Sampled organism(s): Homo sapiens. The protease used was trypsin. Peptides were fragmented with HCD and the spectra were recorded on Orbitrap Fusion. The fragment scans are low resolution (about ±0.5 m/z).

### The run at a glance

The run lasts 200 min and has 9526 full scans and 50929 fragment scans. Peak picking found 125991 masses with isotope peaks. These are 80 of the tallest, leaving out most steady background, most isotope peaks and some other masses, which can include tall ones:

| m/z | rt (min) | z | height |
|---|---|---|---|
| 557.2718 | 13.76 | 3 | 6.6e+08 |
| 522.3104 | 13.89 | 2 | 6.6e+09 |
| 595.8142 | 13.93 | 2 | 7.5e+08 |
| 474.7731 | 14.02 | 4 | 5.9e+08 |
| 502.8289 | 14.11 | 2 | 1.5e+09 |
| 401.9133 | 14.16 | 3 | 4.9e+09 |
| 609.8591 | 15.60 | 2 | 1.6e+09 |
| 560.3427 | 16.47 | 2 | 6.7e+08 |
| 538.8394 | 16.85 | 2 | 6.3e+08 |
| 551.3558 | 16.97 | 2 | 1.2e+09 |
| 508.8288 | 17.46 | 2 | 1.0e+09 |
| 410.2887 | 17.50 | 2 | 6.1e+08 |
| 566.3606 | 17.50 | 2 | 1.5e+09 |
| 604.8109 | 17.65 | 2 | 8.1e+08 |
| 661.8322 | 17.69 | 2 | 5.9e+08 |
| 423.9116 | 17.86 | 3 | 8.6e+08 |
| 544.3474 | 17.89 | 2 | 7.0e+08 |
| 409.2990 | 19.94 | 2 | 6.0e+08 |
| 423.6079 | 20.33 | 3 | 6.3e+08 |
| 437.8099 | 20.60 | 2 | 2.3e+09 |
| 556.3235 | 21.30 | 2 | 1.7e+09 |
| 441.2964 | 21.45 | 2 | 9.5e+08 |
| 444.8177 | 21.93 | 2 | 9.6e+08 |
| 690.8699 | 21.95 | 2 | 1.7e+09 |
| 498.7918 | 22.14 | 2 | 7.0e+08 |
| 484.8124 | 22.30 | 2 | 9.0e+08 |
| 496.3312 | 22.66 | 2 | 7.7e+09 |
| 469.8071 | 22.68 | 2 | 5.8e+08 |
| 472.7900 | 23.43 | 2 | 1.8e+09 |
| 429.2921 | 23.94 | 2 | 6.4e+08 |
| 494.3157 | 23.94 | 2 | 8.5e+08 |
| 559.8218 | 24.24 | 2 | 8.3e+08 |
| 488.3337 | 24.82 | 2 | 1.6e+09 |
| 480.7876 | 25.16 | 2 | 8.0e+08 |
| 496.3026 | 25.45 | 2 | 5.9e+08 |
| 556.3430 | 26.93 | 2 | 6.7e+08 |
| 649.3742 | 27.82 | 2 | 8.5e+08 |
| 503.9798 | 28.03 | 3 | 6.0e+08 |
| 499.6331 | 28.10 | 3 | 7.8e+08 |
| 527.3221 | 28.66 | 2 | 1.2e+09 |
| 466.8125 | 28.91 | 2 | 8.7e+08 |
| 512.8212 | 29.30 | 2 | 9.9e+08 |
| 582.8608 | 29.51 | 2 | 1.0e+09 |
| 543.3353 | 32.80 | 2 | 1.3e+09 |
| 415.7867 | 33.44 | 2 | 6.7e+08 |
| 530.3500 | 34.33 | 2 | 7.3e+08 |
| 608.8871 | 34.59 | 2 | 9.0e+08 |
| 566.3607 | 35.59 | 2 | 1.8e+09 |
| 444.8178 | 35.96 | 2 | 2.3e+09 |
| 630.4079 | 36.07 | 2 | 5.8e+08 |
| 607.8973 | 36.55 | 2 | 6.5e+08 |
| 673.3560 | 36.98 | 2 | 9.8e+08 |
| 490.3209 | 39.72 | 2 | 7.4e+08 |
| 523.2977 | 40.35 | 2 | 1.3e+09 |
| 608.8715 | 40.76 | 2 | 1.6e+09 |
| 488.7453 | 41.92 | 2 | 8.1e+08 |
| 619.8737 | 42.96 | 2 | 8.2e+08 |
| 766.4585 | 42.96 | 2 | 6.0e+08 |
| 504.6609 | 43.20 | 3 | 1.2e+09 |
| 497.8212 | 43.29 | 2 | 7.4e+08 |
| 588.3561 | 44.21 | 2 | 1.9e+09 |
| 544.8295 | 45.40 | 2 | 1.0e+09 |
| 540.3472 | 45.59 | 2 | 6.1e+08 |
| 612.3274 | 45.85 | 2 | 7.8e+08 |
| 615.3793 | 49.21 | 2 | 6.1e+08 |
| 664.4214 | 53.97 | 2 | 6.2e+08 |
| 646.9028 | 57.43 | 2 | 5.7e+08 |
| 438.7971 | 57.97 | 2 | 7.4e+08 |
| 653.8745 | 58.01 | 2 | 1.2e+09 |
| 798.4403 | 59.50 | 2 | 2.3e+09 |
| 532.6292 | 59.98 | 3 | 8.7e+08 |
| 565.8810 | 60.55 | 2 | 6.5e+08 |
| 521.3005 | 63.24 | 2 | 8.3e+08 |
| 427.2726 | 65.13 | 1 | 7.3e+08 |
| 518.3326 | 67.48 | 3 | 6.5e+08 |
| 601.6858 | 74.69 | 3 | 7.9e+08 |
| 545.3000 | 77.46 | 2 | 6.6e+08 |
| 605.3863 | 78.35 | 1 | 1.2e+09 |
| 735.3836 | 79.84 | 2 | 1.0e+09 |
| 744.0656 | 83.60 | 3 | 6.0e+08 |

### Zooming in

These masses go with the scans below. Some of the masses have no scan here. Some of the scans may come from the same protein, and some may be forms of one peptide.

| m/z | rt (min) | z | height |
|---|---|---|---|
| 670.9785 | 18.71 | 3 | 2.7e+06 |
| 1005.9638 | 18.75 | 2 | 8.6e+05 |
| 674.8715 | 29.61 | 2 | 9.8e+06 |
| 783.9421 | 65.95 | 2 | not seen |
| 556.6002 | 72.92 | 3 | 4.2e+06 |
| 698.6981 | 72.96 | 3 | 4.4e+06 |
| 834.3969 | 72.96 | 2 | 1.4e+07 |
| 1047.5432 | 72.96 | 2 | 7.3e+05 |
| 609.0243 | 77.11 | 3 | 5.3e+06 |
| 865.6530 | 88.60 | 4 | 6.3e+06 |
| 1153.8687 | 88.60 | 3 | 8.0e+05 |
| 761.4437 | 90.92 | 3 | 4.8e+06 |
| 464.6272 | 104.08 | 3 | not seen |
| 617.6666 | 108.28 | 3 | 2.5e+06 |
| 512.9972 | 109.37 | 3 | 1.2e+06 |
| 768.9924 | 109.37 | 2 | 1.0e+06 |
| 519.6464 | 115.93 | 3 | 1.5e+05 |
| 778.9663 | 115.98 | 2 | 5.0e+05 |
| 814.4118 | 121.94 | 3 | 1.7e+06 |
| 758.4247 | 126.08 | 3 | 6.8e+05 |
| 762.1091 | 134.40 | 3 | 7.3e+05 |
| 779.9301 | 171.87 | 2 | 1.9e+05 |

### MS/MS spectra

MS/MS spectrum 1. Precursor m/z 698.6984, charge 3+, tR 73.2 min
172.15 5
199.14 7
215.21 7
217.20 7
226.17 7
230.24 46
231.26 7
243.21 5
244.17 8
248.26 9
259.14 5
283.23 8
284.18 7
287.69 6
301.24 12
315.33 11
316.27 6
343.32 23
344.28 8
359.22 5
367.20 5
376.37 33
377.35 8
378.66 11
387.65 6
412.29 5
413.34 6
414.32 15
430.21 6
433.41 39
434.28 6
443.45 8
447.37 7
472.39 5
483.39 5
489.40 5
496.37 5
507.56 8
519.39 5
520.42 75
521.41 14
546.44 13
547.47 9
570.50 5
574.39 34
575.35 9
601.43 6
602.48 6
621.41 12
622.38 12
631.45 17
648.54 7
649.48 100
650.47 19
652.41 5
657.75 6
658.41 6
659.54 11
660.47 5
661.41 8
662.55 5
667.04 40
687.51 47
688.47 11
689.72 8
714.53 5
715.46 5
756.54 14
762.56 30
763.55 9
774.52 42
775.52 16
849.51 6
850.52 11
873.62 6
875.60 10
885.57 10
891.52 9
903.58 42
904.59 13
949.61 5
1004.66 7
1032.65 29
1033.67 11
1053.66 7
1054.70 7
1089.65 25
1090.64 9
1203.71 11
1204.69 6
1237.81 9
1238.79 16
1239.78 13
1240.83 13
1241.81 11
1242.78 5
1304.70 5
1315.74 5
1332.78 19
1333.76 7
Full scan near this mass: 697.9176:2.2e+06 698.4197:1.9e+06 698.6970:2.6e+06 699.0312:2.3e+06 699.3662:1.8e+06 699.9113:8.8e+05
Annotated peaks: 376.37 y_1; 433.41 y_2; 217.20 y_2++; 520.42 y_3; 649.48 y_4; 762.56 y_5; 891.52 y_6; 343.32 b_1; 414.32 b_2; 574.39 b_3; 687.51 b_4; 774.52 b_5; 903.58 b_6; 1032.65 b_7; 1089.65 b_8; 1203.71 b_9; 602.48 b_9++; 1332.78 b_10; 667.04 b_10++; 631.45 y_4-H2O; 873.62 y_6-H2O; 756.54 b_5-H2O; 885.57 b_6-H2O; 1315.74 b_10-NH3; 714.53 b_11-H2O++; 315.33 a_1; 546.44 a_3; 659.54 a_4; 875.60 a_6; 377.35 y_1 isotope; 434.28 y_2 isotope; 521.41 y_3 isotope; 575.35 b_3 isotope; 650.47 y_4 isotope; 688.47 b_4 isotope; 763.55 y_5 isotope; 775.52 b_5 isotope; 904.59 b_6 isotope; 1033.67 b_7 isotope; 1090.64 b_8 isotope; 1204.69 b_9 isotope; 1333.76 b_10 isotope
Sequence: [TMT6plex]-LAC[Carbamidomethyl]LSEEGNEIESGK[TMT6plex] [very strong, 99%]

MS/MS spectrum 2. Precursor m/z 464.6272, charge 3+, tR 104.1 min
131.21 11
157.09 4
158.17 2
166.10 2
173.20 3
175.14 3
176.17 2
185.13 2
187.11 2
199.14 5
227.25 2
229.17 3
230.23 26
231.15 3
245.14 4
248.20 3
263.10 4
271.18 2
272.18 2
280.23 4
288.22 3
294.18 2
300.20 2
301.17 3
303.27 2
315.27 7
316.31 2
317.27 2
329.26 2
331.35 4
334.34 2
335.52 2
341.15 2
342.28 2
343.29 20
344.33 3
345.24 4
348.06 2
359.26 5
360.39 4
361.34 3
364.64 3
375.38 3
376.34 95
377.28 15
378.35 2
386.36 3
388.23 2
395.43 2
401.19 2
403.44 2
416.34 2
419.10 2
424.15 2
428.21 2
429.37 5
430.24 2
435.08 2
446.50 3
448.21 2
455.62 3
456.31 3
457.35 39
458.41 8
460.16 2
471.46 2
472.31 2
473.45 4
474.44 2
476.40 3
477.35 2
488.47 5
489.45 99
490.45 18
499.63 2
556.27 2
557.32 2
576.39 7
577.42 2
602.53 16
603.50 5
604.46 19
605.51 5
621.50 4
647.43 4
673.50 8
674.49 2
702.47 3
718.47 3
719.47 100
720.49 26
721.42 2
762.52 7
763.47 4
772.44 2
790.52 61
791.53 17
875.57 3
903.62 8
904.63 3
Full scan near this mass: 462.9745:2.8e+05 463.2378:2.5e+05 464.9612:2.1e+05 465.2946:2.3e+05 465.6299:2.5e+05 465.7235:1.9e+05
Annotated peaks: 376.34 y_1; 489.45 y_2; 602.53 y_3; 673.50 y_4; 343.29 b_1; 457.35 b_2; 604.46 b_3; 719.47 b_4; 790.52 b_5; 903.62 b_6; 429.37 a_2; 377.28 y_1 isotope; 458.41 b_2 isotope; 490.45 y_2 isotope; 603.50 y_3 isotope; 605.51 b_3 isotope; 674.49 y_4 isotope; 720.49 b_4 isotope; 791.53 b_5 isotope; 904.63 b_6 isotope
Sequence: [TMT6plex]-INFDALLK[TMT6plex] [very strong, 99%]

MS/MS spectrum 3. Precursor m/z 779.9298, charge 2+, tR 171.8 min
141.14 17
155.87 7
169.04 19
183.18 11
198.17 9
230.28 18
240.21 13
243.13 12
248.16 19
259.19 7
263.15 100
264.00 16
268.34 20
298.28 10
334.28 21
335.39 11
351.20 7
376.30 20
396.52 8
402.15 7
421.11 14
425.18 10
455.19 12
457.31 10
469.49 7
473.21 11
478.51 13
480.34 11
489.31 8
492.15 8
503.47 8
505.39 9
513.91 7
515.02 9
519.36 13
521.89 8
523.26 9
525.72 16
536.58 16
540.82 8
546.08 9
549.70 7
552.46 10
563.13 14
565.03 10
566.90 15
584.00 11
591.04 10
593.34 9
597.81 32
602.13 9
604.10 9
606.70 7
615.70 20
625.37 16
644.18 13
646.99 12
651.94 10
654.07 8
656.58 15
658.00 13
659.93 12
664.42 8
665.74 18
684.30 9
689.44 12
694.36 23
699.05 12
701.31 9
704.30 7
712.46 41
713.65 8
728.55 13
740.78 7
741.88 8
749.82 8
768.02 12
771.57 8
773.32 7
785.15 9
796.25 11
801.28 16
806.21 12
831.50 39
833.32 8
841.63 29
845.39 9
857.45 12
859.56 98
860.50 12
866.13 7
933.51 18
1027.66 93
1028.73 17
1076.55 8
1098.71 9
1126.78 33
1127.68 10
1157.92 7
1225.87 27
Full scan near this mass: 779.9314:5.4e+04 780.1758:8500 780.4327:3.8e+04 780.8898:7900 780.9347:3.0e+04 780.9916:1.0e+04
Annotated peaks: 263.15 y_2; 334.28 y_3; 478.51 b_2; 625.37 b_3; 712.46 b_4; 859.56 b_5; 1027.66 b_7; 1126.78 b_8; 1225.87 b_9; 841.63 b_5-H2O; 831.50 a_5; 713.65 b_4 isotope; 860.50 b_5 isotope; 1028.73 b_7 isotope; 1127.68 b_8 isotope
Sequence: [TMT6plex]-TFFSFPAVVAPF [very strong, 99%]

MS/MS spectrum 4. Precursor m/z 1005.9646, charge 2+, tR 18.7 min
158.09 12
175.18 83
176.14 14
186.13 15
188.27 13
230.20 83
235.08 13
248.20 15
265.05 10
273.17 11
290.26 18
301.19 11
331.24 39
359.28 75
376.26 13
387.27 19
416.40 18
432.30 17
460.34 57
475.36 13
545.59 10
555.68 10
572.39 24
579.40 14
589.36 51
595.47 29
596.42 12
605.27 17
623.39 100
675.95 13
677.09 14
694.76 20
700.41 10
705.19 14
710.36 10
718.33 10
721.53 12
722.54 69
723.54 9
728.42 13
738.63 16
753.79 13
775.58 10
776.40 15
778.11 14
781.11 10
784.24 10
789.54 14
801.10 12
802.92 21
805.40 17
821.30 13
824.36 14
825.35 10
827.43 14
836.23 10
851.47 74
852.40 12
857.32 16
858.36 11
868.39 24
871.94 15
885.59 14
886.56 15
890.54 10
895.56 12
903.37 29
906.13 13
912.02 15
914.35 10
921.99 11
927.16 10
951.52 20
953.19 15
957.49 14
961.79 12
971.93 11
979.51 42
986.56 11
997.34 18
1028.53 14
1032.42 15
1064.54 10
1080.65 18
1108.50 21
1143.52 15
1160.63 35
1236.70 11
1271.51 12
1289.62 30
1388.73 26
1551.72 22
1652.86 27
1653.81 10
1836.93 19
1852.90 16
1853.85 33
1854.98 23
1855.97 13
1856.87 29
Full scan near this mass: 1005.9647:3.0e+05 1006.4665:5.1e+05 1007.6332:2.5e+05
Annotated peaks: 175.18 y_1; 290.26 y_2; 475.36 y_4; 589.36 y_5; 718.33 y_6; 903.37 y_8; 1032.42 y_9; 1160.63 y_10; 1289.62 y_11; 1388.73 y_12; 1551.72 y_13; 776.40 y_13++; 1652.86 y_14; 359.28 b_1; 460.34 b_2; 623.39 b_3; 722.54 b_4; 851.47 b_5; 979.51 b_6; 1108.50 b_7; 1236.70 b_8; 1836.93 b_14; 273.17 y_2-NH3; 387.27 y_3-NH3; 700.41 y_6-H2O; 1143.52 y_10-NH3; 331.24 a_1; 432.30 a_2; 595.47 a_3; 951.52 a_6; 1080.65 a_7; 723.54 b_4 isotope; 852.40 b_5 isotope; 1653.81 y_14 isotope
Sequence: [TMT6plex]-ETYVEQEQGENANDR [very strong, 99%]

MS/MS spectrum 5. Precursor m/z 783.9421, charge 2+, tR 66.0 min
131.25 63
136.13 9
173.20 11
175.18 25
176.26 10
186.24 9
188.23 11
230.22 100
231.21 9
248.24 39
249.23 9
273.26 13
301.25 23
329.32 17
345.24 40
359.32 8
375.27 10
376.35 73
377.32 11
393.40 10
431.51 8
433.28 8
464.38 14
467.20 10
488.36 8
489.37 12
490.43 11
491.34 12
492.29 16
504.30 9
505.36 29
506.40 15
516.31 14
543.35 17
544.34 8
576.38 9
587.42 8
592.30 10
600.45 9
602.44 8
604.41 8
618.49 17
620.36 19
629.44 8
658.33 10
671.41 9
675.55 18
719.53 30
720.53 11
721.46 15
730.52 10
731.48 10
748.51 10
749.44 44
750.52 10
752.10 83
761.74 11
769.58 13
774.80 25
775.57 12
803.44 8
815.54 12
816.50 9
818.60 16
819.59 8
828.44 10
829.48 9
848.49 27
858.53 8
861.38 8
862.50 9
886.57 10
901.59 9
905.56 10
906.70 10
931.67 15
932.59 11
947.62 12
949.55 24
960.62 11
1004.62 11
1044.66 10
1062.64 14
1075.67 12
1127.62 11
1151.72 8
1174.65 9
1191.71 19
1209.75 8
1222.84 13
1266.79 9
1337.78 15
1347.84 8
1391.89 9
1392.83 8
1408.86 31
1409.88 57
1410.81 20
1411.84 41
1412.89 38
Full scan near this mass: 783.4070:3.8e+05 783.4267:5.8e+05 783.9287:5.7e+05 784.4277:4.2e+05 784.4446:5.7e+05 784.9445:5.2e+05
Annotated peaks: 376.35 y_1; 505.36 y_2; 618.49 y_3; 719.53 y_4; 818.60 y_5; 947.62 y_6; 1075.67 y_7; 1222.84 y_8; 345.24 b_1; 492.29 b_2; 620.36 b_3; 749.44 b_4; 848.49 b_5; 949.55 b_6; 1062.64 b_7; 1191.71 b_8; 359.32 y_1-NH3; 488.36 y_2-NH3; 600.45 y_3-H2O; 602.44 b_3-H2O; 1044.66 b_7-H2O; 1174.65 b_8-NH3; 464.38 a_2; 592.30 a_3; 377.32 y_1 isotope; 720.53 y_4 isotope; 750.52 b_4 isotope; 819.59 y_5 isotope
Sequence: [TMT6plex]-DFQEVTLEK[TMT6plex] [very strong, 99%]

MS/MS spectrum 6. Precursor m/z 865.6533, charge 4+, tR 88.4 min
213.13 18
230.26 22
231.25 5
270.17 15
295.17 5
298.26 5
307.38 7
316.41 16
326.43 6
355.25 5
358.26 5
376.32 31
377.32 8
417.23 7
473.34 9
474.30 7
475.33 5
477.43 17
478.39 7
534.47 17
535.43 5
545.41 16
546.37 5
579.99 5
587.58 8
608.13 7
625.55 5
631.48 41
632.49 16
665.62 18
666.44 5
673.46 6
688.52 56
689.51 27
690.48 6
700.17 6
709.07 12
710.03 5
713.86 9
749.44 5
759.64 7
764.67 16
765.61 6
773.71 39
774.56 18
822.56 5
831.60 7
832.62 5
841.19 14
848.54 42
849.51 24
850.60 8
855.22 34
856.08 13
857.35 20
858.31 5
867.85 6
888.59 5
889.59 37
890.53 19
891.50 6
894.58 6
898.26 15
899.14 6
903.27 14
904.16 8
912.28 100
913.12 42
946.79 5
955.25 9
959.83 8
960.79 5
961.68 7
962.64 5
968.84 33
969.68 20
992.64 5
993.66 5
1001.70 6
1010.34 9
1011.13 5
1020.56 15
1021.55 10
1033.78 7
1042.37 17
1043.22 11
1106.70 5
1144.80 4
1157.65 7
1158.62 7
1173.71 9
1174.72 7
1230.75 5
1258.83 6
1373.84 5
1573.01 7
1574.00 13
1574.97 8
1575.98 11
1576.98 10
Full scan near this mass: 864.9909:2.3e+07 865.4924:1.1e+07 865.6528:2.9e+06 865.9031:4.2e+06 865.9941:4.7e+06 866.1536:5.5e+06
Annotated peaks: 376.32 y_1; 477.43 y_2; 534.47 y_3; 631.48 y_4; 316.41 y_4++; 688.52 y_5; 848.54 y_6; 961.68 y_7; 1173.71 y_9; 587.58 y_9++; 1230.75 y_10; 545.41 b_3; 673.46 b_4; 889.59 b_6; 1020.56 b_7; 1157.65 b_8; 665.62 b_10++; 709.07 b_11++; 773.71 b_12++; 855.22 b_13++; 912.28 b_14++; 968.84 b_15++; 1042.37 b_16++; 831.60 y_6-NH3; 377.32 y_1 isotope; 478.39 y_2 isotope; 535.43 y_3 isotope; 546.37 b_3 isotope; 632.49 y_4 isotope; 689.51 y_5 isotope; 849.51 y_6 isotope; 890.53 b_6 isotope; 962.64 y_7 isotope; 1021.55 b_7 isotope; 1158.62 b_8 isotope; 1174.72 y_9 isotope
Sequence: [TMT6plex]-SLDQTDMHGDSEYNIM[Oxidation]FGPDIC[Carbamidomethyl]GPGTK[TMT6plex] [very strong, 99%]

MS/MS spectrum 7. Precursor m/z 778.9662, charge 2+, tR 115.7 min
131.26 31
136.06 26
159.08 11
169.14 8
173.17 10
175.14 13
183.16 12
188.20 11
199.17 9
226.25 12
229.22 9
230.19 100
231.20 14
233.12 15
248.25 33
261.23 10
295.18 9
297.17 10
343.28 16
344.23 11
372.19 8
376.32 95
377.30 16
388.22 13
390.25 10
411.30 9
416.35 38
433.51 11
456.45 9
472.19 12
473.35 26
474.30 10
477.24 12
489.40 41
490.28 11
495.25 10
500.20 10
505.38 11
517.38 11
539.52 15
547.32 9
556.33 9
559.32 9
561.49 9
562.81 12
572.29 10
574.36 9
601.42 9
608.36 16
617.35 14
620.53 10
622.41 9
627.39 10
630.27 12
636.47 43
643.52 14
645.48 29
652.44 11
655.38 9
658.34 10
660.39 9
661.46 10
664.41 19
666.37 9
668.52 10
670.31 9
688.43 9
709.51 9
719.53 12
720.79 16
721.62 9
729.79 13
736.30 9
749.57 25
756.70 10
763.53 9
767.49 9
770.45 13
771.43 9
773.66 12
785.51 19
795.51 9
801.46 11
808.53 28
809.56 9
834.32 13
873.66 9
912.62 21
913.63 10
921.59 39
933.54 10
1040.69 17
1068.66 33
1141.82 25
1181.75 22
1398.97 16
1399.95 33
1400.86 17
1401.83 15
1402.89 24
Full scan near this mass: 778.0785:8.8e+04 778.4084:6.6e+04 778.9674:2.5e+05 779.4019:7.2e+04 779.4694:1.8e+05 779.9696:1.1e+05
Annotated peaks: 376.32 y_1; 636.47 y_3; 749.57 y_4; 912.62 y_5; 1040.69 y_6; 1141.82 y_7; 416.35 b_1; 517.38 b_2; 645.48 b_3; 808.53 b_4; 921.59 b_5; 1068.66 b_6; 1181.75 b_7; 627.39 b_3-H2O; 617.35 a_3; 489.40 y_2 or a_2; 136.06 imm Y; 159.08 imm W; 377.30 y_1 isotope; 809.56 b_4 isotope; 913.63 y_5 isotope
Sequence: [TMT6plex]-WTQYLFIK[TMT6plex] [very strong, 99%]

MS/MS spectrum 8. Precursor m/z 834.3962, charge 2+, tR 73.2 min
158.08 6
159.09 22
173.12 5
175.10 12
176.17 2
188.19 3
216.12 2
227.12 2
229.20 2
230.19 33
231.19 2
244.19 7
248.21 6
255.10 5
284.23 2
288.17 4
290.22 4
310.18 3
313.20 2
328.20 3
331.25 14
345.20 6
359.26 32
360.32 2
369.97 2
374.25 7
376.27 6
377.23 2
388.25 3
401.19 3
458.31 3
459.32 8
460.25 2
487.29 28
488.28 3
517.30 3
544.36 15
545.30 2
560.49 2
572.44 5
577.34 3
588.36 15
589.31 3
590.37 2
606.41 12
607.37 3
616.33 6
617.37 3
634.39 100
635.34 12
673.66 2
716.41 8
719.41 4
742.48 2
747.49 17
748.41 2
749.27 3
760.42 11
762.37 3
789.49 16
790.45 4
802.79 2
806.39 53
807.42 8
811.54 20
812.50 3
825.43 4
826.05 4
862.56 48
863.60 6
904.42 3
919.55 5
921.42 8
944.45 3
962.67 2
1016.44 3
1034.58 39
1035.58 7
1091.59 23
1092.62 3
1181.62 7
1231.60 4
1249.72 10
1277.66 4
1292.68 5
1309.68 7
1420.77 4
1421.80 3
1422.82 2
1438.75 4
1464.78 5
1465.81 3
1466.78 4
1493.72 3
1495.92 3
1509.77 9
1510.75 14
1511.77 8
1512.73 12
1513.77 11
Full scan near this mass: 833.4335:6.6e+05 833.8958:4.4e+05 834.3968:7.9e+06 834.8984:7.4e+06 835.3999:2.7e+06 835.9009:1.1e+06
Annotated peaks: 175.10 y_1; 290.22 y_2; 577.34 y_4; 806.39 y_7; 921.42 y_8; 1181.62 y_10; 1309.68 y_11; 359.26 b_1; 487.29 b_2; 747.49 b_4; 862.56 b_5; 919.55 b_6; 1091.59 b_8; 1277.66 b_9; 1493.72 b_11; 374.25 y_3-NH3; 904.42 y_8-NH3; 1292.68 y_11-NH3; 331.25 a_1; 459.32 a_2; 606.41 a_3; 719.41 a_4; 1249.72 a_9; 634.39 y_5 or b_3; 1034.58 y_9 or b_7; 825.43 prec-H2O++; 159.09 imm W; 360.32 b_1 isotope; 488.28 b_2 isotope; 748.41 b_4 isotope; 807.42 y_7 isotope; 863.60 b_5 isotope; 1092.62 b_8 isotope
Sequence: [TMT6plex]-EQFLDGDGWTS[Formyl]R [strong, 85%]; [TMT6plex]-EQFLDGDGWT[Formyl]SR [very weak, 5%]
The doubt is over which residue is modified.

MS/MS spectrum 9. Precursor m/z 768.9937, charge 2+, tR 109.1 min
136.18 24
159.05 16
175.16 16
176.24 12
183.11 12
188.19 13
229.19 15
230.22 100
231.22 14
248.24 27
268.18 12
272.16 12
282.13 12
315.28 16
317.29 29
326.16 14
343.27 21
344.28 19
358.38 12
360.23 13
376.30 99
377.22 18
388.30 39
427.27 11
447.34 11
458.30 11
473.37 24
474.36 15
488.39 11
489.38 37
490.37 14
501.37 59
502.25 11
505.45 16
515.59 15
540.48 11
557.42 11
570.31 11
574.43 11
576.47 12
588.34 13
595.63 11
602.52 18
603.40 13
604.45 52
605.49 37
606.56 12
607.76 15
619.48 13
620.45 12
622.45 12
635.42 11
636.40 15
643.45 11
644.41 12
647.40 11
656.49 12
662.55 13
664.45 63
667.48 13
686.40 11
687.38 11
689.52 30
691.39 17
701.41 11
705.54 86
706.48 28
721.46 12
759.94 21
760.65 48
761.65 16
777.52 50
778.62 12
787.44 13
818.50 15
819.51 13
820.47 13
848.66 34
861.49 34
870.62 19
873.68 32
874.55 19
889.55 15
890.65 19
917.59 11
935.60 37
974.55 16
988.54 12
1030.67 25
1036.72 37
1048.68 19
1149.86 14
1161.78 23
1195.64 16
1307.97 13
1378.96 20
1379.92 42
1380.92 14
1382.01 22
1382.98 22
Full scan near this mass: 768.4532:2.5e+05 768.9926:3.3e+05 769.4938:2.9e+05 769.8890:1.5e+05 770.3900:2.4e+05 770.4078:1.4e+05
Annotated peaks: 376.30 y_1; 489.38 y_2; 602.52 y_3; 689.52 y_4; 873.68 y_6; 1036.72 y_7; 1149.86 y_8; 317.29 b_1; 388.30 b_2; 501.37 b_3; 664.45 b_4; 777.52 b_5; 848.66 b_6; 935.60 b_7; 1048.68 b_8; 1161.78 b_9; 917.59 b_7-H2O; 1030.67 b_8-H2O; 360.23 a_2; 473.37 a_3; 636.40 a_4; 136.18 imm Y; 377.22 y_1 isotope; 490.37 y_2 isotope; 502.25 b_3 isotope; 778.62 b_5 isotope; 874.55 y_6 isotope
Sequence: [TMT6plex]-SALYLASLIK[TMT6plex] [very strong, 99%]

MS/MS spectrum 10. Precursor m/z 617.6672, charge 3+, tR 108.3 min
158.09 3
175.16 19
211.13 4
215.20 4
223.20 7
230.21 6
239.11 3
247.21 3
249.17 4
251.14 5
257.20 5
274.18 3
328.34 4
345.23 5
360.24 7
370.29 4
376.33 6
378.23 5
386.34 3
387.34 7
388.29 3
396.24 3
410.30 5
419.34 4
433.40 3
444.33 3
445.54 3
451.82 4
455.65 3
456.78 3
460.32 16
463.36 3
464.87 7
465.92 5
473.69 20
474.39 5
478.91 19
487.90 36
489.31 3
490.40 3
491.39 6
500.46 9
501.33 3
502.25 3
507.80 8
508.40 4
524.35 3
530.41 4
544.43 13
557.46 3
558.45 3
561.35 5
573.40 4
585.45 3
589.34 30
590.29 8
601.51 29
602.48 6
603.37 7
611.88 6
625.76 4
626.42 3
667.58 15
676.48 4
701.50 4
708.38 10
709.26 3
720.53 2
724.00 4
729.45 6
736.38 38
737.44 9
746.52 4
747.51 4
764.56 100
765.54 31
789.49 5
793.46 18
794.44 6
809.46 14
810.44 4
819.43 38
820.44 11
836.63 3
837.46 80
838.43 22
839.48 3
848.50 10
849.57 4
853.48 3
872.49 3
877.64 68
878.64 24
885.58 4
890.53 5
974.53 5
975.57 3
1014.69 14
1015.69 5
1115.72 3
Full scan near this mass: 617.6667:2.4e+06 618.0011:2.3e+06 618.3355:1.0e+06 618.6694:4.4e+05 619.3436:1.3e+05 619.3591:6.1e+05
Annotated peaks: 175.16 y_1; 274.18 y_2; 387.34 y_3; 500.46 y_4; 601.51 y_5; 764.56 y_6; 877.64 y_7; 1014.69 y_8; 1115.72 y_9; 558.45 y_9++; 345.23 b_1; 460.32 b_2; 589.34 b_3; 736.38 b_4; 837.46 b_5; 974.53 b_6; 487.90 b_6++; 544.43 b_7++; 789.49 b_11++; 257.20 y_2-NH3; 370.29 y_3-NH3; 819.43 b_5-H2O; 478.91 b_6-H2O++; 667.58 b_9-H2O++; 561.35 a_3; 708.38 a_4; 809.46 a_5; 501.33 y_4 isotope; 590.29 b_3 isotope; 602.48 y_5 isotope; 737.44 b_4 isotope; 765.54 y_6 isotope; 820.44 b_5-H2O isotope; 838.43 b_5 isotope; 878.64 y_7 isotope; 975.57 b_6 isotope; 1015.69 y_8 isotope
Sequence: [TMT6plex]-DDEFTHLYTLIVR [very strong, 99%]

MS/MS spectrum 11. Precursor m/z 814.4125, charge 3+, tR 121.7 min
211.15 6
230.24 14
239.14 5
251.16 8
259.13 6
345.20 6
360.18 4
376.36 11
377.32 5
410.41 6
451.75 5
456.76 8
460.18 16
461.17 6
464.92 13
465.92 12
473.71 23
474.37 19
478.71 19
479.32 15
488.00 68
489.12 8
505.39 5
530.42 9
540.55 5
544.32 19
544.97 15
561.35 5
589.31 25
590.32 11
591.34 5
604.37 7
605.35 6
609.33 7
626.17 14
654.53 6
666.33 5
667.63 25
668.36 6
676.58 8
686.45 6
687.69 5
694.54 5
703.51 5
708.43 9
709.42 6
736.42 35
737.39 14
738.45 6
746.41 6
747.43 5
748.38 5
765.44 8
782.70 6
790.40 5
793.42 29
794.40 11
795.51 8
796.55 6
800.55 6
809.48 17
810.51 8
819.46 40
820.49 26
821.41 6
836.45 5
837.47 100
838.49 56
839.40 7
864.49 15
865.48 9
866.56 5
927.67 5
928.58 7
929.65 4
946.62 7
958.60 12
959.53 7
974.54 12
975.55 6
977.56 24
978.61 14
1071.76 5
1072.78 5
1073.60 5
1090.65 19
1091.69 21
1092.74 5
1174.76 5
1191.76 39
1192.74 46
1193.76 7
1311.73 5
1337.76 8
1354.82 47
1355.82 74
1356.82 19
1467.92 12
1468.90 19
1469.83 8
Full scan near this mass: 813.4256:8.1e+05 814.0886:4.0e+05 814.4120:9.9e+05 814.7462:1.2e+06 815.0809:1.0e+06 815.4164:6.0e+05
Compared with scan 10, the neutral mass is about 590.24 Da heavier. Shared peaks include scan 10's b_1, b_2, b_3, b_4, b_5, b_6, b_6++ and b_7++. Shifted by that mass: that scan's y_1 to 765.44 (y_6 here), y_2 to 864.49 (y_7 here), y_3 to 977.56 (y_8 here), y_4 to 1090.65 (y_9 here), y_5 to 1191.76 (y_10 here).
Annotated peaks: 609.33 y_5; 765.44 y_6; 864.49 y_7; 977.56 y_8; 1090.65 y_9; 1191.76 y_10; 1354.82 y_11; 1467.92 y_12; 345.20 b_1; 460.18 b_2; 589.31 b_3; 736.42 b_4; 837.47 b_5; 974.54 b_6; 488.00 b_6++; 544.32 b_7++; 626.17 b_8++; 1337.76 y_11-NH3; 819.46 b_5-H2O; 667.63 b_9-H2O++; 561.35 a_3; 708.43 a_4; 809.48 a_5; 461.17 b_2 isotope; 590.32 b_3 isotope; 737.39 b_4 isotope; 820.49 b_5-H2O isotope; 838.49 b_5 isotope; 865.48 y_7 isotope; 975.55 b_6 isotope; 978.61 y_8 isotope
Sequence: [TMT6plex]-DDEFTHLYTLIVRPDNTY [very strong, 99%]

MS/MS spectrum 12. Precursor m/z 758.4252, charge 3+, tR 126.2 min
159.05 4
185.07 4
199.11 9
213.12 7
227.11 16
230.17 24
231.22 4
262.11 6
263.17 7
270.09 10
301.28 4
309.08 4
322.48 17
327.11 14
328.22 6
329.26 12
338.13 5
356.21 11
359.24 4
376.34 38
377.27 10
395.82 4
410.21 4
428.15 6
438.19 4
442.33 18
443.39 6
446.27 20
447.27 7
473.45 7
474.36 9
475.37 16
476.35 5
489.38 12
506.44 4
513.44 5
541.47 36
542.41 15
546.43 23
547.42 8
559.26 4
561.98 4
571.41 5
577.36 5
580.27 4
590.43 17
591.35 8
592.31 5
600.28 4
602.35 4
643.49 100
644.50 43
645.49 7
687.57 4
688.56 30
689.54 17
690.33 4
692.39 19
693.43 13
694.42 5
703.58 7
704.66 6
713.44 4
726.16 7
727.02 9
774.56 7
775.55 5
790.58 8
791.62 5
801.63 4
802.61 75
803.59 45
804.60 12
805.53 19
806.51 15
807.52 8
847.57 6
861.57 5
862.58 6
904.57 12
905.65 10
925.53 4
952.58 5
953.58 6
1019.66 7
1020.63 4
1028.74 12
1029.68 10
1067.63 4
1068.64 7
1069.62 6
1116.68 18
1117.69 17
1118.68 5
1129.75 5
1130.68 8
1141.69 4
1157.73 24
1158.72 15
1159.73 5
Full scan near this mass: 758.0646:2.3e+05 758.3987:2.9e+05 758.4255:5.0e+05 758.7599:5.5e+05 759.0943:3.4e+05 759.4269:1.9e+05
Annotated peaks: 376.34 y_1; 489.38 y_2; 546.43 y_3; 643.49 y_4; 322.48 y_4++; 790.58 y_5; 847.57 y_6; 904.57 y_7; 1019.66 y_8; 1116.68 y_9; 329.26 b_1; 442.33 b_2; 541.47 b_3; 688.56 b_4; 802.61 b_5; 1028.74 b_7; 1157.73 b_8; 301.28 a_1; 513.44 a_3; 377.27 y_1 isotope; 443.39 b_2 isotope; 542.41 b_3 isotope; 547.42 y_3 isotope; 644.50 y_4 isotope; 689.54 b_4 isotope; 791.62 y_5 isotope; 803.59 b_5 isotope; 1020.63 y_8 isotope; 1158.72 b_8 isotope
Sequence: [TMT6plex]-VLVFNPEEPDGGFPGLK[TMT6plex] [very strong, 99%]

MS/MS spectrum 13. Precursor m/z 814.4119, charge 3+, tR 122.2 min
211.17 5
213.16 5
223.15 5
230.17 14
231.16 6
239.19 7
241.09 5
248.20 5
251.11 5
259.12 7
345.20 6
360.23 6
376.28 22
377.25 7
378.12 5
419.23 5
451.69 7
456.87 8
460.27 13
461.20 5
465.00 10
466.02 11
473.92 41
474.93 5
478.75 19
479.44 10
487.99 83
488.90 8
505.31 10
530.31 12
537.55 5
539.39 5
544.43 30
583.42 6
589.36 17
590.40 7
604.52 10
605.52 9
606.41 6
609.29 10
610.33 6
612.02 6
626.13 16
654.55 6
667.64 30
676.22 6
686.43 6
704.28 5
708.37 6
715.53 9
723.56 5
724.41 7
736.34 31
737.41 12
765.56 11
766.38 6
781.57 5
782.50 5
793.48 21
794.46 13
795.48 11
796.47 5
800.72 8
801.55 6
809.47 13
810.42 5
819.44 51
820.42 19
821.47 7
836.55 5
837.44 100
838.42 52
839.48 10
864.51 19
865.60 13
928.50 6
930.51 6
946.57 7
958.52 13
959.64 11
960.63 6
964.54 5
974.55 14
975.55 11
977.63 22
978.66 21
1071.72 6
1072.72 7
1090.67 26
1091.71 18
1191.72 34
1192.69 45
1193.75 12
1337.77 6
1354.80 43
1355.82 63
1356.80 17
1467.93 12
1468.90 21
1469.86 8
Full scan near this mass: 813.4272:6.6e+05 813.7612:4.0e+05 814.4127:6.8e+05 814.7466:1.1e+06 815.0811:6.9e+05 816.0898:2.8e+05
The same precursor as scan 11. Recurring here: that scan's y_5, y_6, y_7, y_8, y_9, y_10, y_11 and y_12.
Annotated peaks: 609.29 y_5; 765.56 y_6; 864.51 y_7; 977.63 y_8; 1090.67 y_9; 1191.72 y_10; 1354.80 y_11; 1467.93 y_12; 345.20 b_1; 460.27 b_2; 589.36 b_3; 736.34 b_4; 837.44 b_5; 974.55 b_6; 487.99 b_6++; 544.43 b_7++; 626.13 b_8++; 1337.77 y_11-NH3; 819.44 b_5-H2O; 667.64 b_9-H2O++; 809.47 a_5; 946.57 a_6; 461.20 b_2 isotope; 590.40 b_3 isotope; 737.41 b_4 isotope; 766.38 y_6 isotope; 820.42 b_5-H2O isotope; 838.42 b_5 isotope; 865.60 y_7 isotope; 975.55 b_6 isotope; 1091.71 y_9 isotope
Sequence: [TMT6plex]-DDEFTHLYTLIVRPDNTY [very strong, 99%]

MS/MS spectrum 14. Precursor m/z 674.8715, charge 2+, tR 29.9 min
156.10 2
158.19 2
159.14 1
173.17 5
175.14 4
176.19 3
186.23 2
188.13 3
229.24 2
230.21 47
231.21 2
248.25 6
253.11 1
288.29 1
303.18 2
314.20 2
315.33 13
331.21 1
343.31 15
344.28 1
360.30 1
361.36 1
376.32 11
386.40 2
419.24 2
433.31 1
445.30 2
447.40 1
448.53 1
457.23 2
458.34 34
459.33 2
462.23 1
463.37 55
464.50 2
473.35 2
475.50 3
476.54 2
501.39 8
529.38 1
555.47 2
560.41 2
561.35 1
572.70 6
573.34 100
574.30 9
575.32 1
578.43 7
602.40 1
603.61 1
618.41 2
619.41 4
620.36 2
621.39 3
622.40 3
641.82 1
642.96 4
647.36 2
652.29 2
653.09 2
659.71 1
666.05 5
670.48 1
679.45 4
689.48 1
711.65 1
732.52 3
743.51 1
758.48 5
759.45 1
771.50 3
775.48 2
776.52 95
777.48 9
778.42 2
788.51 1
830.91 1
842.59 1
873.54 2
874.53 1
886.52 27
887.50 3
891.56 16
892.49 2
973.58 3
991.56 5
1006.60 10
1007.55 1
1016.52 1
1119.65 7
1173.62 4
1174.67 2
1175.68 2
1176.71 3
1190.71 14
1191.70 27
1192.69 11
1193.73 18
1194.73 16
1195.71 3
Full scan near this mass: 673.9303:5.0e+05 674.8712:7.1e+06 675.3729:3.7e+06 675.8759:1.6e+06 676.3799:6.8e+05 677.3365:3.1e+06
Annotated peaks: 376.32 y_1; 463.37 y_2; 578.43 y_3; 679.45 y_4; 776.52 y_5; 891.56 y_6; 1006.60 y_7; 343.31 b_1; 458.34 b_2; 573.34 b_3; 771.50 b_5; 886.52 b_6; 973.58 b_7; 560.41 y_3-H2O; 758.48 y_5-H2O; 873.54 y_6-H2O; 315.33 a_1; 666.05 prec-H2O++; 459.33 b_2 isotope; 464.50 y_2 isotope; 574.30 b_3 isotope; 777.48 y_5 isotope; 887.50 b_6 isotope; 892.49 y_6 isotope; 1007.55 y_7 isotope
Sequence: [TMT6plex]-IDDPTDSK[TMT6plex] [very strong, 99%]

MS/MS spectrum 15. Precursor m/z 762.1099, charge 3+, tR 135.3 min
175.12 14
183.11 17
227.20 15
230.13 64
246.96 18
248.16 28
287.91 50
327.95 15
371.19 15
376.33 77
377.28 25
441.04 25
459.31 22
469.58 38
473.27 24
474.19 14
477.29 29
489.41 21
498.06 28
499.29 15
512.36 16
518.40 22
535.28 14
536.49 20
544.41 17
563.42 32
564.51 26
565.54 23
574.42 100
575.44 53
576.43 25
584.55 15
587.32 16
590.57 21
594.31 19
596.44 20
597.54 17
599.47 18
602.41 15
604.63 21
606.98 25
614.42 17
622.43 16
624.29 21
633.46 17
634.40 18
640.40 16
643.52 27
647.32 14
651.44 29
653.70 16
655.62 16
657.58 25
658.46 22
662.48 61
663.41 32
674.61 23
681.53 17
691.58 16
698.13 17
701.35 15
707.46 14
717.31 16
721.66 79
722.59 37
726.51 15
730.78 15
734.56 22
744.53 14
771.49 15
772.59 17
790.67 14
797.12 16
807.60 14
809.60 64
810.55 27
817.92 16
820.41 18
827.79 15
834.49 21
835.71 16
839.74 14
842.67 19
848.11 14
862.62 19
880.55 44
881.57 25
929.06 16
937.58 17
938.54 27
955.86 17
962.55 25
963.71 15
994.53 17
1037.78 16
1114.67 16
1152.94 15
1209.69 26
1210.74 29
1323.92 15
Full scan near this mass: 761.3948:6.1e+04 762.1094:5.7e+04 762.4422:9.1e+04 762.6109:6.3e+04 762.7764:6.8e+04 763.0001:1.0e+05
Annotated peaks: 376.33 y_1; 477.29 y_2; 574.42 y_3; 287.91 y_3++; 721.66 y_4; 834.49 y_5; 962.55 y_6; 674.61 y_11++; 563.42 b_3; 662.48 b_4; 809.60 b_5; 880.55 b_6; 937.58 b_7; 994.53 b_8; 1209.69 b_11; 377.28 y_1 isotope; 663.41 b_4 isotope; 722.59 y_4 isotope; 810.55 b_5 isotope; 881.57 b_6 isotope; 963.71 y_6 isotope
Sequence: [TMT6plex]-YGLVFAGGASGLQIFPTK[TMT6plex] [very strong, 99%]

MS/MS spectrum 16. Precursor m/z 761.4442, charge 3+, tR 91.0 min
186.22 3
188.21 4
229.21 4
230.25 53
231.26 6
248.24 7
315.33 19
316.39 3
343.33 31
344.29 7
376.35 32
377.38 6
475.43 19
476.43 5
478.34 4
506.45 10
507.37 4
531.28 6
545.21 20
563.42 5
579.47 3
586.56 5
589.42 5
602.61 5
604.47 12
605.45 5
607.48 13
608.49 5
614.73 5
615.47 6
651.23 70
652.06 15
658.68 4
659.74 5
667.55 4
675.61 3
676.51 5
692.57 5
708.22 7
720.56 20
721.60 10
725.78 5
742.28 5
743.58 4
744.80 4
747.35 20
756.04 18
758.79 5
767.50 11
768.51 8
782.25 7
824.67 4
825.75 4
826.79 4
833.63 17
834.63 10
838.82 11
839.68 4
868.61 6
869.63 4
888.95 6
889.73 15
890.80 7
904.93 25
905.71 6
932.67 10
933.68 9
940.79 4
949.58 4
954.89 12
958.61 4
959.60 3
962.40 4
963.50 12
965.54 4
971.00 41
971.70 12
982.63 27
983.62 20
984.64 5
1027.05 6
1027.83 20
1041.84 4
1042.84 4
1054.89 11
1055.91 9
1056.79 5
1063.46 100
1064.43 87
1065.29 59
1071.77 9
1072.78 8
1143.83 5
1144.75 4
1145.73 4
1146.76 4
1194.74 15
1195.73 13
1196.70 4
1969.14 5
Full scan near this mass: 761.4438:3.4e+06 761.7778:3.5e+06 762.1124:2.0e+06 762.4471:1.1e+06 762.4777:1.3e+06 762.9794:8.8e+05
Annotated peaks: 376.35 y_1; 475.43 y_2; 604.47 y_3; 767.50 y_4; 868.61 y_5; 982.63 y_6; 1194.74 y_8; 725.78 y_10++; 782.25 y_11++; 838.82 y_12++; 971.00 y_14++; 343.33 b_1; 506.45 b_2; 607.48 b_3; 720.56 b_4; 833.63 b_5; 932.67 b_6; 545.21 b_7++; 651.23 b_9++; 708.22 b_10++; 904.93 b_13++; 1071.77 b_7-NH3; 315.33 a_1; 579.47 a_3; 692.57 a_4; 377.38 y_1 isotope; 476.43 y_2 isotope; 507.37 b_2 isotope; 605.45 y_3 isotope; 608.49 b_3 isotope; 721.60 b_4 isotope; 834.63 b_5 isotope; 983.62 y_6 isotope; 1195.73 y_8 isotope
Sequence: [TMT6plex]-LYTLIVRPDNTYEVK[TMT6plex] [very strong, 99%]

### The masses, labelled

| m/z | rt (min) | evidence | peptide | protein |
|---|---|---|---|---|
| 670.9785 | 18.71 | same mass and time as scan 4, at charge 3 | [TMT6plex]-ETYVEQEQGENANDR | DIS3 |
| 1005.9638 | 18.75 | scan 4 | [TMT6plex]-ETYVEQEQGENANDR | DIS3 |
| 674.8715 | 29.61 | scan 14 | [TMT6plex]-IDDPTDSK[TMT6plex] | CALR |
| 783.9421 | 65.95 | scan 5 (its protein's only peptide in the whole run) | [TMT6plex]-DFQEVTLEK[TMT6plex] | CIAO3 (or a close relative) (rests on one peptide) |
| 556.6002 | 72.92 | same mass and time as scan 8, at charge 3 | [TMT6plex]-EQFLDGDGWTS[Formyl]R (site uncertain) | CALR |
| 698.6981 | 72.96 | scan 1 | [TMT6plex]-LAC[Carbamidomethyl]LSEEGNEIESGK[TMT6plex] | DIS3 |
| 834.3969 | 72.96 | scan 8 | [TMT6plex]-EQFLDGDGWTS[Formyl]R (site uncertain) | CALR |
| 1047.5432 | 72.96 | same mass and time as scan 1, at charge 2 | [TMT6plex]-LAC[Carbamidomethyl]LSEEGNEIESGK[TMT6plex] | DIS3 |
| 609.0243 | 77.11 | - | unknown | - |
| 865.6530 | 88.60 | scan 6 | [TMT6plex]-SLDQTDMHGDSEYNIM[Oxidation]FGPDIC[Carbamidomethyl]GPGTK[TMT6plex] | CALR |
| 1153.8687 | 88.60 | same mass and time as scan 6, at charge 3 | [TMT6plex]-SLDQTDMHGDSEYNIM[Oxidation]FGPDIC[Carbamidomethyl]GPGTK[TMT6plex] | CALR |
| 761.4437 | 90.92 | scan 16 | [TMT6plex]-LYTLIVRPDNTYEVK[TMT6plex] | CALR |
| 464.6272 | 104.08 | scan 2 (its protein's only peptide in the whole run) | [TMT6plex]-INFDALLK[TMT6plex] | TMBIM6 (rests on one peptide) |
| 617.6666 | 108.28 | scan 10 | [TMT6plex]-DDEFTHLYTLIVR | CALR |
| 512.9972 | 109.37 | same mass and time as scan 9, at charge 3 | [TMT6plex]-SALYLASLIK[TMT6plex] | ALDH1B1 |
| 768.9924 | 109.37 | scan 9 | [TMT6plex]-SALYLASLIK[TMT6plex] | ALDH1B1 |
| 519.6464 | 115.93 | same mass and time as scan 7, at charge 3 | [TMT6plex]-WTQYLFIK[TMT6plex] | LARS2 |
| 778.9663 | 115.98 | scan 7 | [TMT6plex]-WTQYLFIK[TMT6plex] | LARS2 |
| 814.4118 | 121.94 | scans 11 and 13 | [TMT6plex]-DDEFTHLYTLIVRPDNTY | CALR |
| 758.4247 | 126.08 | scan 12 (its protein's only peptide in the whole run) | [TMT6plex]-VLVFNPEEPDGGFPGLK[TMT6plex] | KIF18B (rests on one peptide) |
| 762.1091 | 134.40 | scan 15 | [TMT6plex]-YGLVFAGGASGLQIFPTK[TMT6plex] | NUP214 |
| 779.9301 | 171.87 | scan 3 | [TMT6plex]-TFFSFPAVVAPF | GARS1 |

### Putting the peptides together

- Scans 1 and 4: 2 peptides of Exosome complex exonuclease RRP44 (DIS3, Q9Y2L1). These scans cover residues 130-144 and 211-225 of its 958 residues.
- Scans 6, 8, 10, 11, 13, 14 and 16: 6 peptides of Calreticulin (CALR, P27797). These scans cover residues 25-36, 116-142, 165-185 and 225-232 of its 417 residues.